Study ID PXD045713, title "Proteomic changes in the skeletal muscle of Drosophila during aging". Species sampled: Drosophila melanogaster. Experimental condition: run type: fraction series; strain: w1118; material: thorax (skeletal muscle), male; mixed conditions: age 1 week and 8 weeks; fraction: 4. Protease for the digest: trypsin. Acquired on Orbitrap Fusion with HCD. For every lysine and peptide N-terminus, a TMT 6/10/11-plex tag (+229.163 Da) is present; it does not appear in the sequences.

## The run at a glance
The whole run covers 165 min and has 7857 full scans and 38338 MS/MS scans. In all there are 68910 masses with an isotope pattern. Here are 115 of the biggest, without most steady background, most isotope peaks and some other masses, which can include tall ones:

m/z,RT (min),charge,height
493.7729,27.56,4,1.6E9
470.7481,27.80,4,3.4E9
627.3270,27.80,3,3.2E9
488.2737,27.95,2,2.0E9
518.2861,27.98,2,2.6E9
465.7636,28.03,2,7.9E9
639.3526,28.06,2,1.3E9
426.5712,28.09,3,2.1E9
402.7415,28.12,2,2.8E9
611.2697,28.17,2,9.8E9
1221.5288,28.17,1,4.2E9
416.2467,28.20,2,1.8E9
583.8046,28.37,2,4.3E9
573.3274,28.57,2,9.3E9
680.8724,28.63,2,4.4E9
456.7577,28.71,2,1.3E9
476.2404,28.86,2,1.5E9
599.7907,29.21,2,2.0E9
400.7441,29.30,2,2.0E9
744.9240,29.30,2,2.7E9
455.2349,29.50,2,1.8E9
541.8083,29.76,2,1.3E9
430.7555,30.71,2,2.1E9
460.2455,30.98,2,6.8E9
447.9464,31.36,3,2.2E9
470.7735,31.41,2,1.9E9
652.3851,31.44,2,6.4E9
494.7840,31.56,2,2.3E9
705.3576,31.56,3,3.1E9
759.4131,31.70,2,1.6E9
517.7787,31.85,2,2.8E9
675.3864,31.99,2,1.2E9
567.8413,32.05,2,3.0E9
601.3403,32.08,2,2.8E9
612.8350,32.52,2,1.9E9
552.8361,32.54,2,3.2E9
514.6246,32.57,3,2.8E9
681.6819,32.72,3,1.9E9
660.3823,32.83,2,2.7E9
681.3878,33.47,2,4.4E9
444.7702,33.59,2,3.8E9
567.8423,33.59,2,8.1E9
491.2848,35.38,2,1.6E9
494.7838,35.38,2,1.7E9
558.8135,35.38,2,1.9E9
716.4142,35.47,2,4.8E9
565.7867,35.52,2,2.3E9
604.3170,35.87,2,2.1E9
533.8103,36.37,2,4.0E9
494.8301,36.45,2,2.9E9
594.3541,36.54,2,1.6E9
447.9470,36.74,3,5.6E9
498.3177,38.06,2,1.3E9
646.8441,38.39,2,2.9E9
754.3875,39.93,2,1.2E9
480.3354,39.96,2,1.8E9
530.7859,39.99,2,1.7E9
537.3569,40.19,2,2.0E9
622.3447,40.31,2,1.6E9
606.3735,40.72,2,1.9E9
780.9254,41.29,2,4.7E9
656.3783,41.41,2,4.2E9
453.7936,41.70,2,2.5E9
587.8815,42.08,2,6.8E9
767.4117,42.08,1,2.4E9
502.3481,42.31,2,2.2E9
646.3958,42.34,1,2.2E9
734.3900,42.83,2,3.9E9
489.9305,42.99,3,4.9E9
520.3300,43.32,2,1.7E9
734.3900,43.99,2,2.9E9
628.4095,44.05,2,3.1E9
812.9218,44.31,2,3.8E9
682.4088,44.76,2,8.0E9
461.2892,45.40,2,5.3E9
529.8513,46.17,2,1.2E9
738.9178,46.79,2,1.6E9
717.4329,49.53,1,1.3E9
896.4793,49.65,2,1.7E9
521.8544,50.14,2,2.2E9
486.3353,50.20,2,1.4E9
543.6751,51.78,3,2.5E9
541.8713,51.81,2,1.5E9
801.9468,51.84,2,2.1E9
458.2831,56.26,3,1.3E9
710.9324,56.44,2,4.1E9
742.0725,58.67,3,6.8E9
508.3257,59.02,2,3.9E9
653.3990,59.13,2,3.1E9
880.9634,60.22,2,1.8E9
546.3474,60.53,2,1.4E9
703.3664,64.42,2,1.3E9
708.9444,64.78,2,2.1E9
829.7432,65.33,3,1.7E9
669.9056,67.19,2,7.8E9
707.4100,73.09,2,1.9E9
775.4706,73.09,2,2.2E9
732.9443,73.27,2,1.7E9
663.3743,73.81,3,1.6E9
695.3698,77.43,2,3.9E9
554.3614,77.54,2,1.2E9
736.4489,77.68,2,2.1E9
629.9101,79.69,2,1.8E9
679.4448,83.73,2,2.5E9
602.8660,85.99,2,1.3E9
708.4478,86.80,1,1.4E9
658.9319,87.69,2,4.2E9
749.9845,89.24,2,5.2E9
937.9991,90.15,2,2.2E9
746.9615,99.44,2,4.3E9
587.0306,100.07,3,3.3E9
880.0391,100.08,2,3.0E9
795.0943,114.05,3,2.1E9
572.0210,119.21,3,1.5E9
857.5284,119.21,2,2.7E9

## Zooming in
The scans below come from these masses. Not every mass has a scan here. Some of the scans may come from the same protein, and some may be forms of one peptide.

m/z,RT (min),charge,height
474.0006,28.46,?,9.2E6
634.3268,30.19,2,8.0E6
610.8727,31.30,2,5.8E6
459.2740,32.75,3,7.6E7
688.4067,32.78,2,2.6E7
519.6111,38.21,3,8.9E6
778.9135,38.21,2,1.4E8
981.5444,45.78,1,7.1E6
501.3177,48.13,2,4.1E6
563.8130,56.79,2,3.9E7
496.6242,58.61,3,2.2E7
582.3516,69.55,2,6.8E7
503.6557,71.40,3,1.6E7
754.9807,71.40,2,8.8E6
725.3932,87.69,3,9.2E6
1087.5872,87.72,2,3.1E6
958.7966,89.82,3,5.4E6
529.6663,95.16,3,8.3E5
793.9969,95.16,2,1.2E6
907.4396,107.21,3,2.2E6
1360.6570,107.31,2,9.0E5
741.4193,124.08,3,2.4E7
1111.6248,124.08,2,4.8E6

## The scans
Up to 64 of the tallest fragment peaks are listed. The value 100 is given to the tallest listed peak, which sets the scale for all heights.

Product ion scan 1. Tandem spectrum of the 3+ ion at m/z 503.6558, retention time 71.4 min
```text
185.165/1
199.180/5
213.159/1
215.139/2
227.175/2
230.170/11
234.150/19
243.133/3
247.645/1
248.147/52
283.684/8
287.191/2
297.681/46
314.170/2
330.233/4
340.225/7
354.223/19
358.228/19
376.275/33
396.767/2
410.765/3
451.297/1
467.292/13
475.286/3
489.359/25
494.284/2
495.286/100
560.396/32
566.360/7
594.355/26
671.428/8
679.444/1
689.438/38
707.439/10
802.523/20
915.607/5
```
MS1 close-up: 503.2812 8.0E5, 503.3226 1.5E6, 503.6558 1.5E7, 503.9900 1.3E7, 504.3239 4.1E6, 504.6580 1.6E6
Peak identities: 185.165 int VL-CO, 199.180 int LI-CO, 213.159 int VL, 215.139 int IE-CO, 227.175 int LI, 230.170 tag ion, 243.133 int IE, 248.147 b3++, 287.191 b1+, 297.681 b4++, 314.170 int IEA, 330.233 a2+, 354.223 b5++, 358.228 b2+, 376.275 y1+, 410.765 b6++, 467.292 a3+, 475.286 b7++, 489.359 y2+, 495.286 b3+, 560.396 y3+, 566.360 a4+, 594.355 b4+, 671.428 y4-H2O+, 679.444 a5+, 689.438 y4+, 707.439 b5+, 802.523 y5+, 915.607 y6+
Likeliest peptide: GAHVLIEALK [confident, 99%]

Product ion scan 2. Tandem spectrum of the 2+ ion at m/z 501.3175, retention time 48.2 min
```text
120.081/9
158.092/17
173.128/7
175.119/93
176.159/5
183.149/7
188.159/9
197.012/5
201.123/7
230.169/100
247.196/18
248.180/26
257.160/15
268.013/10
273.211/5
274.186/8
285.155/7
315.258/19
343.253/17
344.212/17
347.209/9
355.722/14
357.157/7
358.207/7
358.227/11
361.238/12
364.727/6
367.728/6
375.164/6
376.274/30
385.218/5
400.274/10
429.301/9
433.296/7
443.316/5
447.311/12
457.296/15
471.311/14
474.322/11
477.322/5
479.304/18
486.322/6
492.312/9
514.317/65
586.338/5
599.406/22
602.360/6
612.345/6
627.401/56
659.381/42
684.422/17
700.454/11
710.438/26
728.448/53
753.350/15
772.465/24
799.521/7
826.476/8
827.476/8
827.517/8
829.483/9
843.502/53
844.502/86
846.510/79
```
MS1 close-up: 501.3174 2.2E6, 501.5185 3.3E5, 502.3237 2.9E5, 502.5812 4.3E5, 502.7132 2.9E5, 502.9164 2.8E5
Peak identities: 158.092 y1-NH3+, 175.119 y1+, 230.169 tag ion, 257.160 y2-NH3+, 274.186 y2+, 285.155 int GNL, 315.258 a1+, 343.253 b1+, 358.207 y3-NH3+, 400.274 b2+, 486.322 a3+, 492.312 prec-H2O++, 514.317 b3+, 599.406 a4+, 602.360 y5+, 627.401 b4+, 659.381 y6+, 700.454 a5+, 710.438 b5-H2O+, 728.448 b5+, 799.521 a6+, 827.517 b6+
Likeliest peptide: IGNLTVR [confident, 98%]

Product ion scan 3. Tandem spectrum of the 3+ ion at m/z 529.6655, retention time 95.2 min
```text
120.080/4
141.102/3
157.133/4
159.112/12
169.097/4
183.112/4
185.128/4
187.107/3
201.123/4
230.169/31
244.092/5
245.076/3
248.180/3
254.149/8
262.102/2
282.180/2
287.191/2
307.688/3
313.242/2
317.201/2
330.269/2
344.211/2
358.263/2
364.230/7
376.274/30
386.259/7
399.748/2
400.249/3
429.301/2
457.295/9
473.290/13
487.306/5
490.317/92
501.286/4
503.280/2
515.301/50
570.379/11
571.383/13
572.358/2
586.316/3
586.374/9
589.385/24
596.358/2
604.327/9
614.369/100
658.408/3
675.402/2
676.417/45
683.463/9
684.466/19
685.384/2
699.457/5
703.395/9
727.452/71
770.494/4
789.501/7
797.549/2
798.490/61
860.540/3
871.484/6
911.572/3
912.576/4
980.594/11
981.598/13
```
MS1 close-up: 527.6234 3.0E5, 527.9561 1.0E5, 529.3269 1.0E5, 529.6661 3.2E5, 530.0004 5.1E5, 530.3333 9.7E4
Peak identities: 157.133 int LA-CO, 159.112 int SV-CO, 169.097 int SV-H2O, 183.112 int LS-H2O, 185.128 int LA, 187.107 int SV, 201.123 int LS, 230.169 tag ion, 287.191 b1+, 358.263 a2+, 376.274 y1+, 386.259 b2+, 473.290 y2-NH3+, 487.306 a3+, 490.317 y2+, 515.301 b3+, 572.358 y3-NH3+, 586.374 a4+, 589.385 y3+, 596.358 b4-H2O+, 614.369 b4+, 658.408 y4-H2O+, 676.417 y4+, 699.457 a5+, 727.452 b5+, 770.494 a6+, 789.501 y5+, 798.490 b6+, 860.540 y6+, 911.572 b7+, 980.594 b8-H2O+, 981.598 b8-H2O+ M+1
Likeliest peptide: GVEVLALSVNK [confident, 99%]

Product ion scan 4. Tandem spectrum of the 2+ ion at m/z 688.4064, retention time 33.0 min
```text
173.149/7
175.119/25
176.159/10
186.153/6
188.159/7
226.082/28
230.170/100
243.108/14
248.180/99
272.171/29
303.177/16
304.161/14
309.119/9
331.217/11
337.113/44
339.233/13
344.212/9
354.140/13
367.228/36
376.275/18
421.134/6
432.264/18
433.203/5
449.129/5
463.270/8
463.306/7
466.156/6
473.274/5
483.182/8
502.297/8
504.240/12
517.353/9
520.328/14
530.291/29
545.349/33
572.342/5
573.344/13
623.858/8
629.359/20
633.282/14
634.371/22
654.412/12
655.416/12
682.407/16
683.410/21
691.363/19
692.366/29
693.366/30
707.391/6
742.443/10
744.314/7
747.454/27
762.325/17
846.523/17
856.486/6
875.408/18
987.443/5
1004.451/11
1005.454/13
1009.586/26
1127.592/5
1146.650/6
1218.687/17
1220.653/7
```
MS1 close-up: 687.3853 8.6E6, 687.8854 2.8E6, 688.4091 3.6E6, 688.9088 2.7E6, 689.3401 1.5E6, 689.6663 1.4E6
Peak identities: 230.170 tag ion, 339.233 a1+, 367.228 b1+, 376.275 y1+, 463.306 y2+, 502.297 a2+, 520.328 y3+, 530.291 b2+, 629.359 b3+, 634.371 y4+, 742.443 b4+, 747.454 y5+, 846.523 y6+, 856.486 b5+, 1009.586 y7+
Likeliest peptide: HYVLNGSK [tentative, 50%]; or HYVINGSK [tentative, 50%]

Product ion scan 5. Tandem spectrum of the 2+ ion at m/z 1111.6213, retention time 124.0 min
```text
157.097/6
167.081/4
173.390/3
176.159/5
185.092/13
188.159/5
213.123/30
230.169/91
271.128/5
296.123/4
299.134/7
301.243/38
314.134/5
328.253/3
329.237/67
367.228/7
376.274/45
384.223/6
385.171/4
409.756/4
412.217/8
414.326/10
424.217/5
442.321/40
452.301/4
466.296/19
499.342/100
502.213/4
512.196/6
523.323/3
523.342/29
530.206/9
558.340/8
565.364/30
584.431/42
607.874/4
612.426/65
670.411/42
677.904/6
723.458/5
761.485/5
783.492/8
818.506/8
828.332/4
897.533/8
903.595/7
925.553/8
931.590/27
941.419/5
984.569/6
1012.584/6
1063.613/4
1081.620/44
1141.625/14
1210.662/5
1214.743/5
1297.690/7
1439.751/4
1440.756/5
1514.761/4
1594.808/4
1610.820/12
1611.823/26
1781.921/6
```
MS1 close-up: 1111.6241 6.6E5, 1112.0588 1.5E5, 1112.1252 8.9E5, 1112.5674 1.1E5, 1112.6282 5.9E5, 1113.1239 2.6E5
Peak identities: 157.097 int PS-CO, 167.081 int PS-H2O, 185.092 int PS, 230.169 tag ion, 296.123 int PSE-H2O, 299.134 int PSN, 301.243 a1+, 314.134 int PSE, 329.237 b1+, 376.274 y1+, 412.217 int PSNI, 414.326 a2+, 442.321 b2+, 499.342 b3+, 523.342 y2+, 530.206 int PSESE, 584.431 a4+, 612.426 b4+, 670.411 y3+, 783.492 y4+, 897.533 y5+, 925.553 b7+, 984.569 y6+, 1012.584 b8+, 1063.613 y7-H2O+, 1081.620 y7+, 1141.625 b9+, 1210.662 y8+, 1297.690 y9+, 1439.751 b12+, 1440.756 b12+ M+1, 1610.820 y12+
Likeliest peptide: VIGLPSESEPSNIFFK [confident, 99%]

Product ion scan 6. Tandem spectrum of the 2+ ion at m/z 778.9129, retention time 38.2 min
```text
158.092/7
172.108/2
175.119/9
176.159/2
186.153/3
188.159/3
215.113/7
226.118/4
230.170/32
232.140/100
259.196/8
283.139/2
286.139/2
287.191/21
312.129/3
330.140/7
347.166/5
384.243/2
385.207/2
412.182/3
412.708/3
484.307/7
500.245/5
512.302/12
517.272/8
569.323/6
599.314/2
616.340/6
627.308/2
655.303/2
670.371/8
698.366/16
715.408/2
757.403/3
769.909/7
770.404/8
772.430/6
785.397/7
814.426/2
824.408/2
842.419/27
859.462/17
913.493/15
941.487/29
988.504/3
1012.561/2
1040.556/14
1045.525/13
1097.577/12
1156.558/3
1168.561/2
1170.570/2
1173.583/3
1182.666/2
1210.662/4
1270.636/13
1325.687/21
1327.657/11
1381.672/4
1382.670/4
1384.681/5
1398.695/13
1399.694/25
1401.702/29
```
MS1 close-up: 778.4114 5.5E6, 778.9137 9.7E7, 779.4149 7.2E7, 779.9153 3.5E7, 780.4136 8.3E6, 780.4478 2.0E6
Peak identities: 158.092 y1-NH3+, 175.119 y1+, 215.113 y2-NH3+, 226.118 int PQ, 230.170 tag ion, 232.140 y2+, 259.196 a1+, 283.139 int PQG, 286.139 int GLD, 287.191 b1+, 330.140 y3-NH3+, 347.166 y3+, 384.243 b2+, 385.207 int VGLD, 412.182 int PQGE, 484.307 a3+, 500.245 y5-NH3+, 512.302 b3+, 517.272 y5+, 569.323 b4+, 599.314 y6-NH3+, 616.340 y6+, 627.308 y13-NH3++, 670.371 a5+, 698.366 b5+, 715.408 y7+, 757.403 a6+, 769.909 prec-H2O++, 770.404 prec-NH3++, 772.430 y8+, 785.397 b6+, 814.426 a7+, 824.408 b7-H2O+, 842.419 b7+, 859.462 y9+, 913.493 a8+, 941.487 b8+, 988.504 y10+, 1012.561 a9+, 1040.556 b9+, 1045.525 y11+, 1097.577 b10+, 1156.558 y12-NH3+, 1173.583 y12+, 1182.666 a11+, 1210.662 b11+, 1270.636 y13+, 1325.687 b12+
Likeliest peptide: GPQGESGVVGLDGR [confident, 99%]

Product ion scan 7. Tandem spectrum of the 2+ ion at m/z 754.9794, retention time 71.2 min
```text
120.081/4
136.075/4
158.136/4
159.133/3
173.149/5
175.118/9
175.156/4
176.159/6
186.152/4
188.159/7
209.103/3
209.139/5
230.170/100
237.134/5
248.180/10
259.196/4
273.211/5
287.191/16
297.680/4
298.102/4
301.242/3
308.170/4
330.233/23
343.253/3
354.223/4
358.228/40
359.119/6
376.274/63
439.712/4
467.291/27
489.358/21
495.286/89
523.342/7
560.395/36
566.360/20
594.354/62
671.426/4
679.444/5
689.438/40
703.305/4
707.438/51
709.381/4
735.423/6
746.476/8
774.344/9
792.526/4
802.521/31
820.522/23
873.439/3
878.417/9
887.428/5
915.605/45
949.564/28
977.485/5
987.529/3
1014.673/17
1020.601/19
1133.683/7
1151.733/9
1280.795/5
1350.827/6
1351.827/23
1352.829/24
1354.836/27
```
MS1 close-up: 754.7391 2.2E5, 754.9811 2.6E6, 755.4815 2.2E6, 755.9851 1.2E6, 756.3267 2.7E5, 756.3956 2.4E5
The same neutral mass as scan 1, in a different charge state and at about the same time. Shared peaks include scan 1's b5+, b5++, y1+, y2+, y3+, y4+, y5+ and y6+.
Peak identities: 209.103 int AH, 209.139 int HV-CO, 230.170 tag ion, 237.134 int HV, 259.196 a1+, 287.191 b1+, 308.170 int AHV, 330.233 a2+, 354.223 b5++, 358.228 b2+, 376.274 y1+, 467.291 a3+, 489.358 y2+, 495.286 b3+, 560.395 y3+, 566.360 a4+, 594.354 b4+, 671.426 y4-H2O+, 679.444 a5+, 689.438 y4+, 707.438 b5+, 792.526 a6+, 802.521 y5+, 820.522 b6+, 915.605 y6+, 949.564 b7+, 1014.673 y7+, 1020.601 b8+, 1133.683 b9+, 1151.733 y8+
Likeliest peptide: GAHVLIEALK [confident, 99%]

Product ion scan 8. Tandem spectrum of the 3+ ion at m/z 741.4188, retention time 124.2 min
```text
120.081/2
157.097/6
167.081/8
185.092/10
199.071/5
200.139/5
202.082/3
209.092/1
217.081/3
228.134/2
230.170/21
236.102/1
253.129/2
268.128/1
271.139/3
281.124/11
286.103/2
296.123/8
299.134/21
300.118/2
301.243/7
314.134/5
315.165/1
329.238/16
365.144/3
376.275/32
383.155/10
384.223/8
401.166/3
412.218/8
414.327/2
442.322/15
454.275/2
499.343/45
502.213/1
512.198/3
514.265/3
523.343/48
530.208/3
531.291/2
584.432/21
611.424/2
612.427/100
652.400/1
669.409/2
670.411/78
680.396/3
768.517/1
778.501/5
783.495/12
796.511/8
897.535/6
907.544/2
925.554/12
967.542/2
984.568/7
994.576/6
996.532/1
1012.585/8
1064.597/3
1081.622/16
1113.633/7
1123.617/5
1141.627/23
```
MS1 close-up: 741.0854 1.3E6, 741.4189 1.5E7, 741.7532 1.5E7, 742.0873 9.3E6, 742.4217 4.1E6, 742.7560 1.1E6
The same neutral mass as scan 5, at another charge and at about the same time. Shared peaks include that scan's b9+, y1+, y2+, y3+, y4+, y5+, y6+ and y7+.
Peak identities: 120.081 Imm-F, 157.097 int PS-CO, 167.081 int PS-H2O, 185.092 int PS, 199.071 int SE-H2O, 200.139 int NI-CO, 202.082 int SN, 217.081 int SE, 228.134 int NI, 230.170 tag ion, 281.124 int PSN-H2O, 296.123 int PSE-H2O, 299.134 int PSN, 301.243 a1+, 314.134 int PSE, 315.165 int SNI, 329.238 b1+, 376.275 y1+, 401.166 int PSES, 412.218 int PSNI, 414.327 a2+, 442.322 b2+, 499.343 b3+, 523.343 y2+, 530.208 int PSESE, 584.432 a4+, 612.427 b4+, 652.400 y3-H2O+, 670.411 y3+, 768.517 a6+, 778.501 b6-H2O+, 783.495 y4+, 796.511 b6+, 897.535 y5+, 907.544 b7-H2O+, 925.554 b7+, 967.542 y6-NH3+, 984.568 y6+, 994.576 b8-H2O+, 1012.585 b8+, 1064.597 y7-NH3+, 1081.622 y7+, 1113.633 a9+, 1123.617 b9-H2O+, 1141.627 b9+
Likeliest peptide: VIGLPSESEPSNIFFK [confident, 99%]

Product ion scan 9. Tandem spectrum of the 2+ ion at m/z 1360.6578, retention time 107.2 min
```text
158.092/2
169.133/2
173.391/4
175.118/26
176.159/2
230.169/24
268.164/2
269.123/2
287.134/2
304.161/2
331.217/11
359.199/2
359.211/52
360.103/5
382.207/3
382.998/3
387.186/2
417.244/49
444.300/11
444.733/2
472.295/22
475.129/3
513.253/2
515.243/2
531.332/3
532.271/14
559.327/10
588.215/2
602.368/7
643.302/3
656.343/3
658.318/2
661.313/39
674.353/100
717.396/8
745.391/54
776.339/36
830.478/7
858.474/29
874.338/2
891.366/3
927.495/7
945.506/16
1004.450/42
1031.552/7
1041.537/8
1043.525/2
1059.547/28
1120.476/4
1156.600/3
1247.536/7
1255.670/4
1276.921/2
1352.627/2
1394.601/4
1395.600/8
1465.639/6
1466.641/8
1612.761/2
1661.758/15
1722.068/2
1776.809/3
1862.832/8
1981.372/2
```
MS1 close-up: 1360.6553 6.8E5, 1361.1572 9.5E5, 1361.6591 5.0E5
Peak identities: 158.092 y1-NH3+, 175.118 y1+, 230.169 tag ion, 268.164 int PVA, 287.134 y2-NH3+, 304.161 y2+, 331.217 a1+, 359.211 b1+, 360.103 int DDE, 382.207 int NPVA, 387.186 int ISDA, 417.244 y3+, 444.300 a2+, 472.295 b2+, 475.129 int DDED, 515.243 y4-NH3+, 531.332 a3+, 532.271 y4+, 559.327 b3+, 643.302 y5-H2O+, 656.343 b4-H2O+, 661.313 y5+, 674.353 b4+, 717.396 a5+, 745.391 b5+, 776.339 y6+, 830.478 a6+, 858.474 b6+, 874.338 y7-NH3+, 891.366 y7+, 927.495 b7-H2O+, 945.506 b7+, 1004.450 y8+, 1031.552 a8+, 1041.537 b8-H2O+, 1059.547 b8+, 1156.600 b9+, 1247.536 y11+, 1255.670 b10+, 1394.601 y12+, 1465.639 y13+, 1466.641 y13+ M+1, 1661.758 y15+, 1862.832 y17+
Likeliest peptide: EISDAISNPVAFGADLDDEDLER [confident, 99%]

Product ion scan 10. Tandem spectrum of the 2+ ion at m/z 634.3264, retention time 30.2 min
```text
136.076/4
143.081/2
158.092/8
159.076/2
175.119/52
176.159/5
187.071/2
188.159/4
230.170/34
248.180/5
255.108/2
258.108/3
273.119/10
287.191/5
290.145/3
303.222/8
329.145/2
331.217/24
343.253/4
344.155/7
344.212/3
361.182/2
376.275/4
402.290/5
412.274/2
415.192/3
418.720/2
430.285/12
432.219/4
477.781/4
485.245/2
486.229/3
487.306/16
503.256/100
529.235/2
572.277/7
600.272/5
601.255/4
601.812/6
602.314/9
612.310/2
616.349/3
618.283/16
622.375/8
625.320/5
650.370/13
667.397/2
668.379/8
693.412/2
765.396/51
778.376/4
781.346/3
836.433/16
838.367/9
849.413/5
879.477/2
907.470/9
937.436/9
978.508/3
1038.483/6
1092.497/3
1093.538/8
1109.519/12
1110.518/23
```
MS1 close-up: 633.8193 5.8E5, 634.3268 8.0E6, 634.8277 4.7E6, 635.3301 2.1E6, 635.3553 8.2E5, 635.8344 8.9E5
Peak identities: 136.076 Imm-Y, 143.081 int AA, 158.092 y1-NH3+, 159.076 int DA-CO, 175.119 y1+, 187.071 int DA, 230.170 tag ion, 258.108 int DAA, 273.119 y2-NH3+, 290.145 y2+, 303.222 a1+, 329.145 int DAAA, 331.217 b1+, 344.155 y3-NH3+, 361.182 y3+, 402.290 a2+, 412.274 b2-H2O+, 415.192 y4-NH3+, 430.285 b2+, 432.219 y4+, 485.245 y5-H2O+, 486.229 y5-NH3+, 487.306 b3+, 503.256 y5+, 600.272 y6-H2O+, 601.255 y6-NH3+, 618.283 y6+, 622.375 a4+, 625.320 prec-H2O++, 650.370 b4+, 765.396 b5+, 781.346 y7+, 836.433 b6+, 838.367 y8+, 879.477 a7+, 907.470 b7+, 937.436 y9+, 978.508 b8+, 1093.538 b9+
Likeliest peptide: TVGYDAAADR [confident, 99%]

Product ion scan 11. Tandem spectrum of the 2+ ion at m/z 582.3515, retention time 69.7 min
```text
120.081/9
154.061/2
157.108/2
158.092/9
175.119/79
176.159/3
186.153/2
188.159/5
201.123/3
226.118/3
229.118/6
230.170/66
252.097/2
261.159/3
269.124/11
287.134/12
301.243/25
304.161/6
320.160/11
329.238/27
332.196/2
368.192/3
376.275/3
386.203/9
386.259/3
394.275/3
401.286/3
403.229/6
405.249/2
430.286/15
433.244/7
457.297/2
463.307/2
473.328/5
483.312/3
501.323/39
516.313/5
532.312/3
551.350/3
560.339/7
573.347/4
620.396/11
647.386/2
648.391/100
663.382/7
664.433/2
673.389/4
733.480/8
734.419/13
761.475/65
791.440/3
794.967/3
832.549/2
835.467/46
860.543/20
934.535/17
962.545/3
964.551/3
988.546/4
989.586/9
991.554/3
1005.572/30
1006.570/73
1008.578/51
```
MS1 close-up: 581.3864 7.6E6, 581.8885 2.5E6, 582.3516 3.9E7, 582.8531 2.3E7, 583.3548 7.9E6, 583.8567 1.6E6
Peak identities: 120.081 Imm-F, 157.108 y1-H2O+, 158.092 y1-NH3+, 175.119 y1+, 201.123 int VE-CO, 229.118 int VE, 230.170 tag ion, 261.159 int FI, 287.134 y2-NH3+, 301.243 a1+, 304.161 y2+, 320.160 int TAF, 329.238 b1+, 332.196 y5++, 386.203 y3-NH3+, 403.229 y3+, 430.286 b2+, 433.244 int TAFI, 473.328 a3+, 483.312 b3-H2O+, 501.323 b3+, 516.313 y4+, 573.347 prec-H2O++, 620.396 a4+, 648.391 b4+, 663.382 y5+, 733.480 a5+, 734.419 y6+, 761.475 b5+, 832.549 a6+, 835.467 y7+, 860.543 b6+, 989.586 b7+
Likeliest peptide: VTAFIVER [confident, 99%]

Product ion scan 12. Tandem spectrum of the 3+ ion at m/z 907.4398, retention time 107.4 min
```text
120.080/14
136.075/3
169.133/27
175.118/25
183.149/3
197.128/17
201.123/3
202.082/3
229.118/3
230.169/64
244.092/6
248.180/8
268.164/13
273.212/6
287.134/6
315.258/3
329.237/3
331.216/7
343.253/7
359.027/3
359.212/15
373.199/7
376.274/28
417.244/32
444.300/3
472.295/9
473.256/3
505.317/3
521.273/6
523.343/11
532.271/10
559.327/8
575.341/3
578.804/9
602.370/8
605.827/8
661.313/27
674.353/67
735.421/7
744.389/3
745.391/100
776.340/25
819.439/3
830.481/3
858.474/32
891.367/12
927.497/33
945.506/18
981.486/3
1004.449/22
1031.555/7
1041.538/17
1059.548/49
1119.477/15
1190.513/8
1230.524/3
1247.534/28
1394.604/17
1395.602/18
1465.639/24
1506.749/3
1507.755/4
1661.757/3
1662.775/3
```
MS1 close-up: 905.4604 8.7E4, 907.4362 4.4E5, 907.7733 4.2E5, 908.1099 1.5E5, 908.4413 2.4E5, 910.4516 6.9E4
The same neutral mass as scan 9, at another charge and at about the same time. Shared peaks include that scan's y5+, y6+, y7+, y8+, y11+, y12+, y13+ and y15+.
Peak identities: 120.080 Imm-F, 169.133 int PV-CO, 175.118 y1+, 197.128 int PV, 201.123 int IS, 202.082 int SN, 229.118 int DL, 230.169 tag ion, 244.092 int GAD, 268.164 int PVA, 287.134 y2-NH3+, 331.216 a1+, 359.212 b1+, 417.244 y3+, 444.300 a2+, 472.295 b2+, 532.271 y4+, 559.327 b3+, 661.313 y5+, 674.353 b4+, 745.391 b5+, 776.340 y6+, 830.481 a6+, 858.474 b6+, 891.367 y7+, 927.497 b7-H2O+, 945.506 b7+, 1004.449 y8+, 1031.555 a8+, 1041.538 b8-H2O+, 1059.548 b8+, 1119.477 y9+, 1190.513 y10+, 1247.534 y11+, 1394.604 y12+, 1395.602 y12+ M+1, 1465.639 y13+, 1661.757 y15+
Likeliest peptide: EISDAISNPVAFGADLDDEDLER [confident, 99%]

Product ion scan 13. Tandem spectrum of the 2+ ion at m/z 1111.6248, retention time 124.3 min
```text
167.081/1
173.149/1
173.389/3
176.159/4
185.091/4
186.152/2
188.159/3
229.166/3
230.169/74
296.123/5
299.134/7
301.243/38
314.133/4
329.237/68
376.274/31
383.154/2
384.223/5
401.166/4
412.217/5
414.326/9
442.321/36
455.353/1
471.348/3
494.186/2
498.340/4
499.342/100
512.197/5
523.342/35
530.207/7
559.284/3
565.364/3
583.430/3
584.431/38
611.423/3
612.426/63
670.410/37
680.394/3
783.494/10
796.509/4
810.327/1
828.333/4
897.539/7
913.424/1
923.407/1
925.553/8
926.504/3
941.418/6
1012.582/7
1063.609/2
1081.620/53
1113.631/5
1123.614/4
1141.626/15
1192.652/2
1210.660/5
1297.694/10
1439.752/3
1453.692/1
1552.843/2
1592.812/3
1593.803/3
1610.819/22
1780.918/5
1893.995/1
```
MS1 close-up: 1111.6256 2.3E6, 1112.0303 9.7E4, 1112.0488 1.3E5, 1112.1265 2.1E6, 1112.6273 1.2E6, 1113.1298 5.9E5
Same neutral mass as scan 8, at another charge and at about the same time. The peaks in common include scan 8's b8+, b9+, y1+, y2+, y3+, y4+, y5+ and y7+.
Peak identities: 167.081 int PS-H2O, 185.091 int PS, 230.169 tag ion, 296.123 int PSE-H2O, 299.134 int PSN, 301.243 a1+, 314.133 int PSE, 329.237 b1+, 376.274 y1+, 401.166 int PSES, 412.217 int PSNI, 414.326 a2+, 442.321 b2+, 471.348 a3+, 499.342 b3+, 523.342 y2+, 530.207 int PSESE, 559.284 int PSNIF, 584.431 a4+, 612.426 b4+, 670.410 y3+, 783.494 y4+, 796.509 b6+, 897.539 y5+, 925.553 b7+, 1012.582 b8+, 1063.609 y7-H2O+, 1081.620 y7+, 1113.631 a9+, 1123.614 b9-H2O+, 1141.626 b9+, 1192.652 y8-H2O+, 1210.660 y8+, 1297.694 y9+, 1439.752 b12+, 1552.843 b13+, 1592.812 y12-H2O+, 1593.803 y12-NH3+, 1610.819 y12+, 1780.918 y14+, 1893.995 y15+
Likeliest peptide: VIGLPSESEPSNIFFK [confident, 99%]

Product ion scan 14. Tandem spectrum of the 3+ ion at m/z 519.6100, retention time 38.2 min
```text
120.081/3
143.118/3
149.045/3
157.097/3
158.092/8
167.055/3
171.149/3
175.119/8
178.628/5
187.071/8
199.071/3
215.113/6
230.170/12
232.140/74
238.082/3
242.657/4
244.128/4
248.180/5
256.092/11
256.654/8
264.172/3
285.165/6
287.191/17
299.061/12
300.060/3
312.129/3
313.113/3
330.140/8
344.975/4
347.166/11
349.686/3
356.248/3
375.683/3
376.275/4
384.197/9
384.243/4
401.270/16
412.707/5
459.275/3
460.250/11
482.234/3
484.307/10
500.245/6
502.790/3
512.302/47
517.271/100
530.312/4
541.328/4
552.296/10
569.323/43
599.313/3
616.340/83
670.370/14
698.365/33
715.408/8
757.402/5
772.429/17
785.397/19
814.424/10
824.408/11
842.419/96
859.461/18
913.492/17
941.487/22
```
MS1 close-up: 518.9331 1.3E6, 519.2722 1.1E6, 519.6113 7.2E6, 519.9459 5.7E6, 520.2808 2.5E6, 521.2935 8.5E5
Same neutral mass as scan 6, in a different charge state and at about the same time. Recurring here: scan 6's y1+, y2+, y3+, y5+, y6+, y7+, y8+ and y9+.
Peak identities: 157.097 int GV, 158.092 y1-NH3+, 175.119 y1+, 187.071 int GE, 215.113 y2-NH3+, 230.170 tag ion, 232.140 y2+, 244.128 int SGV, 287.191 b1+, 330.140 y3-NH3+, 347.166 y3+, 356.248 a2+, 384.243 b2+, 460.250 y4+, 484.307 a3+, 500.245 y5-NH3+, 512.302 b3+, 517.271 y5+, 541.328 a4+, 552.296 b4-NH3+, 569.323 b4+, 599.313 y6-NH3+, 616.340 y6+, 670.370 a5+, 698.365 b5+, 715.408 y7+, 757.402 a6+, 772.429 y8+, 785.397 b6+, 814.424 a7+, 824.408 b7-H2O+, 842.419 b7+, 859.461 y9+, 913.492 a8+, 941.487 b8+
Likeliest peptide: GPQGESGVVGLDGR [confident, 99%]

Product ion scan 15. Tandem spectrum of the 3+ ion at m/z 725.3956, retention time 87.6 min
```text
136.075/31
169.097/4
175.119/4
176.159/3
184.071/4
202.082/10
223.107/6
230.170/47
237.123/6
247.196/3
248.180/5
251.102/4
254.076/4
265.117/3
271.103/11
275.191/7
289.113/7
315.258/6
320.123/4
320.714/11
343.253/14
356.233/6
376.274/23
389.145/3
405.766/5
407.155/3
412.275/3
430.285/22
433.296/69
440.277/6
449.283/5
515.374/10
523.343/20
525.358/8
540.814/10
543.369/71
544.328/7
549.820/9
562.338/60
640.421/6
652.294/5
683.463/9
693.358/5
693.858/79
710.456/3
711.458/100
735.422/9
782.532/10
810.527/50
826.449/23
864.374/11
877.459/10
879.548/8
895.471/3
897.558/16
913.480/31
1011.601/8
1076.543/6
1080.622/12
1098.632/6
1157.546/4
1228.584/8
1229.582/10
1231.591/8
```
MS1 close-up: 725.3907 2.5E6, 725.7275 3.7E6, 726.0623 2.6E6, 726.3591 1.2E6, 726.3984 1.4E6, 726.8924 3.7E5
Peak identities: 136.075 Imm-Y, 169.097 int PA, 184.071 int SN-H2O, 202.082 int SN, 223.107 int SY-CO, 230.170 tag ion, 237.123 int TY-CO, 251.102 int SY, 265.117 int TY, 271.103 int SNS-H2O, 289.113 int SNS, 315.258 a1+, 343.253 b1+, 376.274 y1+, 412.275 b2-H2O+, 430.285 b2+, 433.296 y2+, 515.374 a3+, 525.358 b3-H2O+, 543.369 b3+, 544.328 y3-H2O+, 562.338 y3+, 640.421 b4+, 683.463 a5+, 711.458 b5+, 782.532 a6+, 810.527 b6+, 826.449 y5+, 879.548 b7-H2O+, 895.471 y6-H2O+, 897.558 b7+, 913.480 y6+, 1011.601 b8+, 1076.543 y7+, 1080.622 b9-H2O+, 1098.632 b9+
Likeliest peptide: ISLPAVSNSYSTYEGK [confident, 99%]

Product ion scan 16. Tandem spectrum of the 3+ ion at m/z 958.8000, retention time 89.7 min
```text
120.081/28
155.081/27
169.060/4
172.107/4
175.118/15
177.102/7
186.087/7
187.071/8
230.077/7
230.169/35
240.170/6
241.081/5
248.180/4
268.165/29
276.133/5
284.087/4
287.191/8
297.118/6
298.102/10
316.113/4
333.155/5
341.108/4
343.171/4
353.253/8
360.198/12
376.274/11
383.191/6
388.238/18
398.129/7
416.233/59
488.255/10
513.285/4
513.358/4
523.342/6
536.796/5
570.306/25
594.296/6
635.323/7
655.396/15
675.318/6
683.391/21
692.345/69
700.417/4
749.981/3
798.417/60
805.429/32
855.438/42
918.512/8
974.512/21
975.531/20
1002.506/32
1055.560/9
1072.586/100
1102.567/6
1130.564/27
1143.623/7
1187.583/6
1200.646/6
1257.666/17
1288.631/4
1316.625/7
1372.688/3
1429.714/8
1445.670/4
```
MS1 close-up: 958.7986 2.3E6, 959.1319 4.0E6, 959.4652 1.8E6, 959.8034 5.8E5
Peak identities: 120.081 Imm-F, 155.081 int PG, 169.060 int GE-H2O, 175.118 y1+, 186.087 int QG, 187.071 int GE, 230.077 int GDG, 230.169 tag ion, 268.165 int PGL, 276.133 int FQ, 287.191 b1+, 298.102 int GEE-H2O, 316.113 int GEE, 333.155 int GFQ, 343.171 y3-NH3+, 360.198 y3+, 383.191 int PGLD, 388.238 a2+, 416.233 b2+, 488.255 y4+, 513.285 b3+, 536.796 y10++, 570.306 b4+, 635.323 y5+, 655.396 a5+, 675.318 y6-NH3+, 683.391 b5+, 692.345 y6+, 798.417 b6+, 805.429 y7+, 855.438 b7+, 918.512 y8+, 974.512 a8+, 975.531 y9+, 1002.506 b8+, 1055.560 y10-NH3+, 1072.586 y10+, 1102.567 a9+, 1130.564 b9+, 1143.623 y11+, 1187.583 b10+, 1200.646 y12+, 1257.666 y13+, 1288.631 a11+, 1316.625 b11+, 1372.688 y14+, 1429.714 y15+, 1445.670 b12+
Likeliest peptide: GEPGLDGFQGEEGDGGAPGLIGFQGQR [confident, 99%]

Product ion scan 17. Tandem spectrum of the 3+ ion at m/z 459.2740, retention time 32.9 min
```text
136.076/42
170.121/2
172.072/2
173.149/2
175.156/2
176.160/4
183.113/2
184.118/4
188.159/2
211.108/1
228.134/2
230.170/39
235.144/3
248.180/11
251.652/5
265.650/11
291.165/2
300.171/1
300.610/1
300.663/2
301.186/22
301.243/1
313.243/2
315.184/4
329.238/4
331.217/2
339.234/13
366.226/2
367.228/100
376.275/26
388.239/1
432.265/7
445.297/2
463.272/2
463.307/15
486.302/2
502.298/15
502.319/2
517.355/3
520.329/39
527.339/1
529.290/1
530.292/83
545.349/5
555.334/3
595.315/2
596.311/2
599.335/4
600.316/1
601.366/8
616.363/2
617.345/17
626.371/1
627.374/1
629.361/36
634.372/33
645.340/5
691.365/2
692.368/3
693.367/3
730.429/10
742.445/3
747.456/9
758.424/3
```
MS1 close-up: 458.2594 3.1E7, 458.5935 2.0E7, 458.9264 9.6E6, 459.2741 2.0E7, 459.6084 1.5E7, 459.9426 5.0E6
Peak identities: 136.076 Imm-Y, 172.072 int NG, 184.118 b1++, 228.134 int LN, 230.170 tag ion, 265.650 b2++, 315.184 b3++, 339.234 a1+, 367.228 b1+, 376.275 y1+, 445.297 y2-H2O+, 463.307 y2+, 502.298 a2+, 502.319 y3-H2O+, 520.329 y3+, 530.292 b2+, 601.366 a3+, 616.363 y4-H2O+, 617.345 y4-NH3+, 629.361 b3+, 634.372 y4+, 730.429 y5-NH3+, 742.445 b4+, 747.456 y5+
Likeliest peptide: HYVLNGSK [tentative, 50%]; or HYVINGSK [tentative, 50%]

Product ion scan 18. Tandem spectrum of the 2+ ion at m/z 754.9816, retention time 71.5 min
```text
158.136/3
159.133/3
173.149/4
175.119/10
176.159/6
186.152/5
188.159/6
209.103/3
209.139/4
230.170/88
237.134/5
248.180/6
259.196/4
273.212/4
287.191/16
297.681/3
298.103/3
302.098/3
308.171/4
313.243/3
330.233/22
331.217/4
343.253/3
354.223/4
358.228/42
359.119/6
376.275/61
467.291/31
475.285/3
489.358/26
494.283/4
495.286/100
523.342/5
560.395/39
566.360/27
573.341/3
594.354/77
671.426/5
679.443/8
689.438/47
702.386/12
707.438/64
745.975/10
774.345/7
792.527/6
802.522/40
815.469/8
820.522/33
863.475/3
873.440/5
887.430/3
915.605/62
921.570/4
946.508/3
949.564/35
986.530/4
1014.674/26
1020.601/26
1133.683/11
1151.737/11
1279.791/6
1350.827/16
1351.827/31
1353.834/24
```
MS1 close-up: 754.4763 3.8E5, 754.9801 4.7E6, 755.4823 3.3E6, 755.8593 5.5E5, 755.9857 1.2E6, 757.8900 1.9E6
The same neutral mass as scan 1, at another charge and at about the same time. Shared peaks include scan 1's b5++, b7++, y1+, y2+, y3+, y4+, y5+ and y6+.
Peak identities: 209.103 int AH, 209.139 int HV-CO, 230.170 tag ion, 237.134 int HV, 259.196 a1+, 287.191 b1+, 308.171 int AHV, 330.233 a2+, 354.223 b5++, 358.228 b2+, 376.275 y1+, 467.291 a3+, 475.285 b7++, 489.358 y2+, 495.286 b3+, 560.395 y3+, 566.360 a4+, 594.354 b4+, 671.426 y4-H2O+, 679.443 a5+, 689.438 y4+, 707.438 b5+, 745.975 prec-H2O++, 792.527 a6+, 802.522 y5+, 820.522 b6+, 915.605 y6+, 921.570 a7+, 949.564 b7+, 1014.674 y7+, 1020.601 b8+, 1133.683 b9+, 1151.737 y8+
Likeliest peptide: GAHVLIEALK [confident, 99%]

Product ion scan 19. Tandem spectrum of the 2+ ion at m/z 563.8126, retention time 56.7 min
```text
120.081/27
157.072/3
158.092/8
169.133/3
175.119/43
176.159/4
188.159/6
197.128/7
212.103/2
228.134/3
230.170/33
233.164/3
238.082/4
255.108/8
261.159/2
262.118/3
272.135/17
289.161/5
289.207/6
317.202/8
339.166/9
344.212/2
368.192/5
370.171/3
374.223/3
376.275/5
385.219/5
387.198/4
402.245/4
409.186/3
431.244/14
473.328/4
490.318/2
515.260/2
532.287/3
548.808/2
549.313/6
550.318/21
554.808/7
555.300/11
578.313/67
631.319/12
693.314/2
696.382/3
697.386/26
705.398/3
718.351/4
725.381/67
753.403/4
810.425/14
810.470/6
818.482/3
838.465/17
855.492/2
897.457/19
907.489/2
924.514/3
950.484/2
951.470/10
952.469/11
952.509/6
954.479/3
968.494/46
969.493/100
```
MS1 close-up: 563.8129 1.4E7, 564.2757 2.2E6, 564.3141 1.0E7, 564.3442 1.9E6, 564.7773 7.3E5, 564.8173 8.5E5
Peak identities: 120.081 Imm-F, 158.092 y1-NH3+, 175.119 y1+, 228.134 int LN, 230.170 tag ion, 233.164 int FL-CO, 261.159 int FL, 262.118 int GGF, 272.135 y2-NH3+, 289.161 y2+, 289.207 a1+, 317.202 b1+, 374.223 b2+, 385.219 y3-NH3+, 402.245 y3+, 409.186 int GGFF, 431.244 b3+, 532.287 y4-NH3+, 549.313 y4+, 550.318 a4+, 554.808 prec-H2O++, 555.300 prec-NH3++, 578.313 b4+, 696.382 y5+, 697.386 a5+, 725.381 b5+, 753.403 y6+, 810.425 y7+, 810.470 a6+, 838.465 b6+, 924.514 a7+, 952.509 b7+
Likeliest peptide: SGGFFLNR [confident, 99%]

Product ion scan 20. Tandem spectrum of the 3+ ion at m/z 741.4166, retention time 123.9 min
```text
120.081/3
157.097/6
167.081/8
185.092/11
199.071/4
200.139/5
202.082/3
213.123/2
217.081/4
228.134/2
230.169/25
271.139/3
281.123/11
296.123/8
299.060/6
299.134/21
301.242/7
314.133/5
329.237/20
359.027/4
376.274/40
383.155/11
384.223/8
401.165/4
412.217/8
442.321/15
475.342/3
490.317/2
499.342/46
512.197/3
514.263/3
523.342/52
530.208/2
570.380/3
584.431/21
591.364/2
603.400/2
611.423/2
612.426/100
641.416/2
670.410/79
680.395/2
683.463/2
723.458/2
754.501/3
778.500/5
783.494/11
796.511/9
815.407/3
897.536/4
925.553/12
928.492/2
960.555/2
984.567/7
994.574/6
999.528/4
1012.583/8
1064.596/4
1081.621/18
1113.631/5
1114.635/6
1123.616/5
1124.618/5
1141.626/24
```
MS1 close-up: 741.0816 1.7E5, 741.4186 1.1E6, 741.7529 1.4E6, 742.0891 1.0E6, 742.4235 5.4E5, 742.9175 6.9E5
The same neutral mass as scan 5, in a different charge state and at about the same time. The peaks in common include scan 5's b9+, y1+, y2+, y3+, y4+, y5+, y6+ and y7+.
Peak identities: 120.081 Imm-F, 157.097 int PS-CO, 167.081 int PS-H2O, 185.092 int PS, 199.071 int SE-H2O, 200.139 int NI-CO, 202.082 int SN, 217.081 int SE, 228.134 int NI, 230.169 tag ion, 281.123 int PSN-H2O, 296.123 int PSE-H2O, 299.134 int PSN, 301.242 a1+, 314.133 int PSE, 329.237 b1+, 376.274 y1+, 401.165 int PSES, 412.217 int PSNI, 442.321 b2+, 499.342 b3+, 523.342 y2+, 530.208 int PSESE, 584.431 a4+, 612.426 b4+, 670.410 y3+, 778.500 b6-H2O+, 783.494 y4+, 796.511 b6+, 897.536 y5+, 925.553 b7+, 984.567 y6+, 994.574 b8-H2O+, 1012.583 b8+, 1064.596 y7-NH3+, 1081.621 y7+, 1113.631 a9+, 1114.635 a9+ M+1, 1123.616 b9-H2O+, 1124.618 b9-H2O+ M+1, 1141.626 b9+
Likeliest peptide: VIGLPSESEPSNIFFK [confident, 99%]

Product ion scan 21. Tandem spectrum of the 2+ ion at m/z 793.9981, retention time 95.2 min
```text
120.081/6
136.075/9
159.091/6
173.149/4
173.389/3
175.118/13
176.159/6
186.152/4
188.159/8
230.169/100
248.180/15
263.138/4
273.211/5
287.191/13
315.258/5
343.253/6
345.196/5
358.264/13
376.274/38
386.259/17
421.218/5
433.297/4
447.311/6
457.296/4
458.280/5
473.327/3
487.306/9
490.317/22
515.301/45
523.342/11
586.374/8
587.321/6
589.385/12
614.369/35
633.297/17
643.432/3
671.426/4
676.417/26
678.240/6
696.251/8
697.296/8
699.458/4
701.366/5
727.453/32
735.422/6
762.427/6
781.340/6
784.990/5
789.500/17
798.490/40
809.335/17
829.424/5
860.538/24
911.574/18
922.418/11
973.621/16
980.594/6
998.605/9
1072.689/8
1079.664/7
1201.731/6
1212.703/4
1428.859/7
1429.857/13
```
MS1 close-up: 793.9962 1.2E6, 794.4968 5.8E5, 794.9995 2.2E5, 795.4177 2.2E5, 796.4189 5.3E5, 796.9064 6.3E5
Same neutral mass as scan 3, at another charge and at about the same time. Shared peaks include scan 3's b6+, b7+, y1+, y2+, y3+, y4+, y5+ and y6+.
Peak identities: 230.169 tag ion, 287.191 b1+, 358.264 a2+, 376.274 y1+, 386.259 b2+, 490.317 y2+, 515.301 b3+, 586.374 a4+, 589.385 y3+, 614.369 b4+, 676.417 y4+, 699.458 a5+, 727.453 b5+, 784.990 prec-H2O++, 789.500 y5+, 798.490 b6+, 860.538 y6+, 911.574 b7+, 973.621 y7+, 980.594 b8-H2O+, 998.605 b8+, 1072.689 y8+, 1079.664 b9-H2O+, 1201.731 y9+
Likeliest peptide: GVEVLALSVNK [confident, 99%]

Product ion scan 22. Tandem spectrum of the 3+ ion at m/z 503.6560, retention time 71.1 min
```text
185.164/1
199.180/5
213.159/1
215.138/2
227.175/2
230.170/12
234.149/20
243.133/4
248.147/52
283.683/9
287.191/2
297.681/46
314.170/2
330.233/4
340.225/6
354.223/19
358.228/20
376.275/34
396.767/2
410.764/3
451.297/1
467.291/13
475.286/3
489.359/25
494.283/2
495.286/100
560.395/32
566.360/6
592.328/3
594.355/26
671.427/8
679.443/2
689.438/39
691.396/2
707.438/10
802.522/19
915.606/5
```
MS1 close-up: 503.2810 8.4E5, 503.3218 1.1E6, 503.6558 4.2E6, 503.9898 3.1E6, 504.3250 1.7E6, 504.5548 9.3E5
The same precursor as scan 1 and at about the same time. Shared peaks include scan 1's b6++, b7++, y1+, y2+, y3+, y4+, y5+ and y6+.
Peak identities: 185.164 int VL-CO, 199.180 int LI-CO, 213.159 int VL, 215.138 int IE-CO, 227.175 int LI, 230.170 tag ion, 243.133 int IE, 248.147 b3++, 287.191 b1+, 297.681 b4++, 314.170 int IEA, 330.233 a2+, 354.223 b5++, 358.228 b2+, 376.275 y1+, 410.764 b6++, 467.291 a3+, 475.286 b7++, 489.359 y2+, 495.286 b3+, 560.395 y3+, 566.360 a4+, 594.355 b4+, 671.427 y4-H2O+, 679.443 a5+, 689.438 y4+, 707.438 b5+, 802.522 y5+, 915.606 y6+
Likeliest peptide: GAHVLIEALK [confident, 99%]

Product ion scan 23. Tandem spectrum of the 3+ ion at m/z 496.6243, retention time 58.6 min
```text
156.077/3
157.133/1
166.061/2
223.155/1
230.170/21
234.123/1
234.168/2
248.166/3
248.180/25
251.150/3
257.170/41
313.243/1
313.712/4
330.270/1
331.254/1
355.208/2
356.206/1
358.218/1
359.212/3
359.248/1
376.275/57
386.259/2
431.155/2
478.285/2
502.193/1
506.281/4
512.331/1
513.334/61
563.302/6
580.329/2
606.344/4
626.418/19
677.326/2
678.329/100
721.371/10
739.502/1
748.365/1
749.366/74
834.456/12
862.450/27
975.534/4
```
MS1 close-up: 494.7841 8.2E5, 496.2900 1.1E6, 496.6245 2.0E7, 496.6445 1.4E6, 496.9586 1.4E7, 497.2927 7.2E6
Peak identities: 223.155 int LH-CO, 230.170 tag ion, 251.150 int LH, 257.170 y2++, 313.712 y3++, 359.212 b1+, 359.248 y1-NH3+, 376.275 y1+, 478.285 a2+, 506.281 b2+, 513.334 y2+, 626.418 y3+, 834.456 a5+, 862.450 b5+, 975.534 b6+
Likeliest peptide: EFLENLHK [leaning, 65%]

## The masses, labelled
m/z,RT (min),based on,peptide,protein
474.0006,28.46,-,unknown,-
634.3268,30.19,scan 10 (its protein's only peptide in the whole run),TVGYDAAADR,Spn43Ab (rests on one peptide)
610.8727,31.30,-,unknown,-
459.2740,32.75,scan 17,HYVLNGSK (I or L uncertain),"Very long-chain specific acyl-CoA dehydrogenase, mitochondrial (C9QPI7)"
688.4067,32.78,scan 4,HYVLNGSK (I or L uncertain),"Very long-chain specific acyl-CoA dehydrogenase, mitochondrial (C9QPI7)"
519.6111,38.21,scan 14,GPQGESGVVGLDGR,vkg
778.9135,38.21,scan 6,GPQGESGVVGLDGR,vkg
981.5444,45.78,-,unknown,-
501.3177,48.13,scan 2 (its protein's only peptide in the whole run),IGNLTVR,woc (rests on one peptide)
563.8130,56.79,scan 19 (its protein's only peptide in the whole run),SGGFFLNR,Carboxylic ester hydrolase (Q9Y141) (rests on one peptide)
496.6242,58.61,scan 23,EFLENLHK (uncertain),"ATP synthase F1 subunit epsilon (Q0E8X8), if the peptide is right"
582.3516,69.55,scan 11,VTAFIVER,"Very long-chain specific acyl-CoA dehydrogenase, mitochondrial (C9QPI7)"
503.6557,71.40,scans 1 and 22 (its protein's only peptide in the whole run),GAHVLIEALK,OstDelta (rests on one peptide)
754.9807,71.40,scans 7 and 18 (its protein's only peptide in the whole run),GAHVLIEALK,OstDelta (rests on one peptide)
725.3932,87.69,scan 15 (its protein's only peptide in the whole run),ISLPAVSNSYSTYEGK,yip7 (rests on one peptide)
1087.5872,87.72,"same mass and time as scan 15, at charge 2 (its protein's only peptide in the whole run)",ISLPAVSNSYSTYEGK,yip7 (rests on one peptide)
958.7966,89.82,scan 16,GEPGLDGFQGEEGDGGAPGLIGFQGQR,vkg
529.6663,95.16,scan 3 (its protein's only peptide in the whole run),GVEVLALSVNK,"Uncharacterized protein, isoform A (Q9VZI4) (rests on one peptide)"
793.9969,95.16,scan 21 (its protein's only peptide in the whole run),GVEVLALSVNK,"Uncharacterized protein, isoform A (Q9VZI4) (rests on one peptide)"
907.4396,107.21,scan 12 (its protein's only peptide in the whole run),EISDAISNPVAFGADLDDEDLER,shrb (rests on one peptide)
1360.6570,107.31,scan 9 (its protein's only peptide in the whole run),EISDAISNPVAFGADLDDEDLER,shrb (rests on one peptide)
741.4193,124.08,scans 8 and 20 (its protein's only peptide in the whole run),VIGLPSESEPSNIFFK,CG34034 (F1DKP8) (rests on one peptide)
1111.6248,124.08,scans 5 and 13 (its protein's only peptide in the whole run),VIGLPSESEPSNIFFK,CG34034 (F1DKP8) (rests on one peptide)

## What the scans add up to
- Scans 4, 11 and 17: 2 peptides of Very long-chain specific acyl-CoA dehydrogenase, mitochondrial (CG7461-RB, C9QPI7). These scans cover residues 230-237 and 269-276 of its 644 residues.
- Scans 6, 14 and 16: 2 peptides of Viking, isoform A (vkg, Q9VMV5). These scans cover residues 1130-1143 and 1430-1456 of its 1940 residues.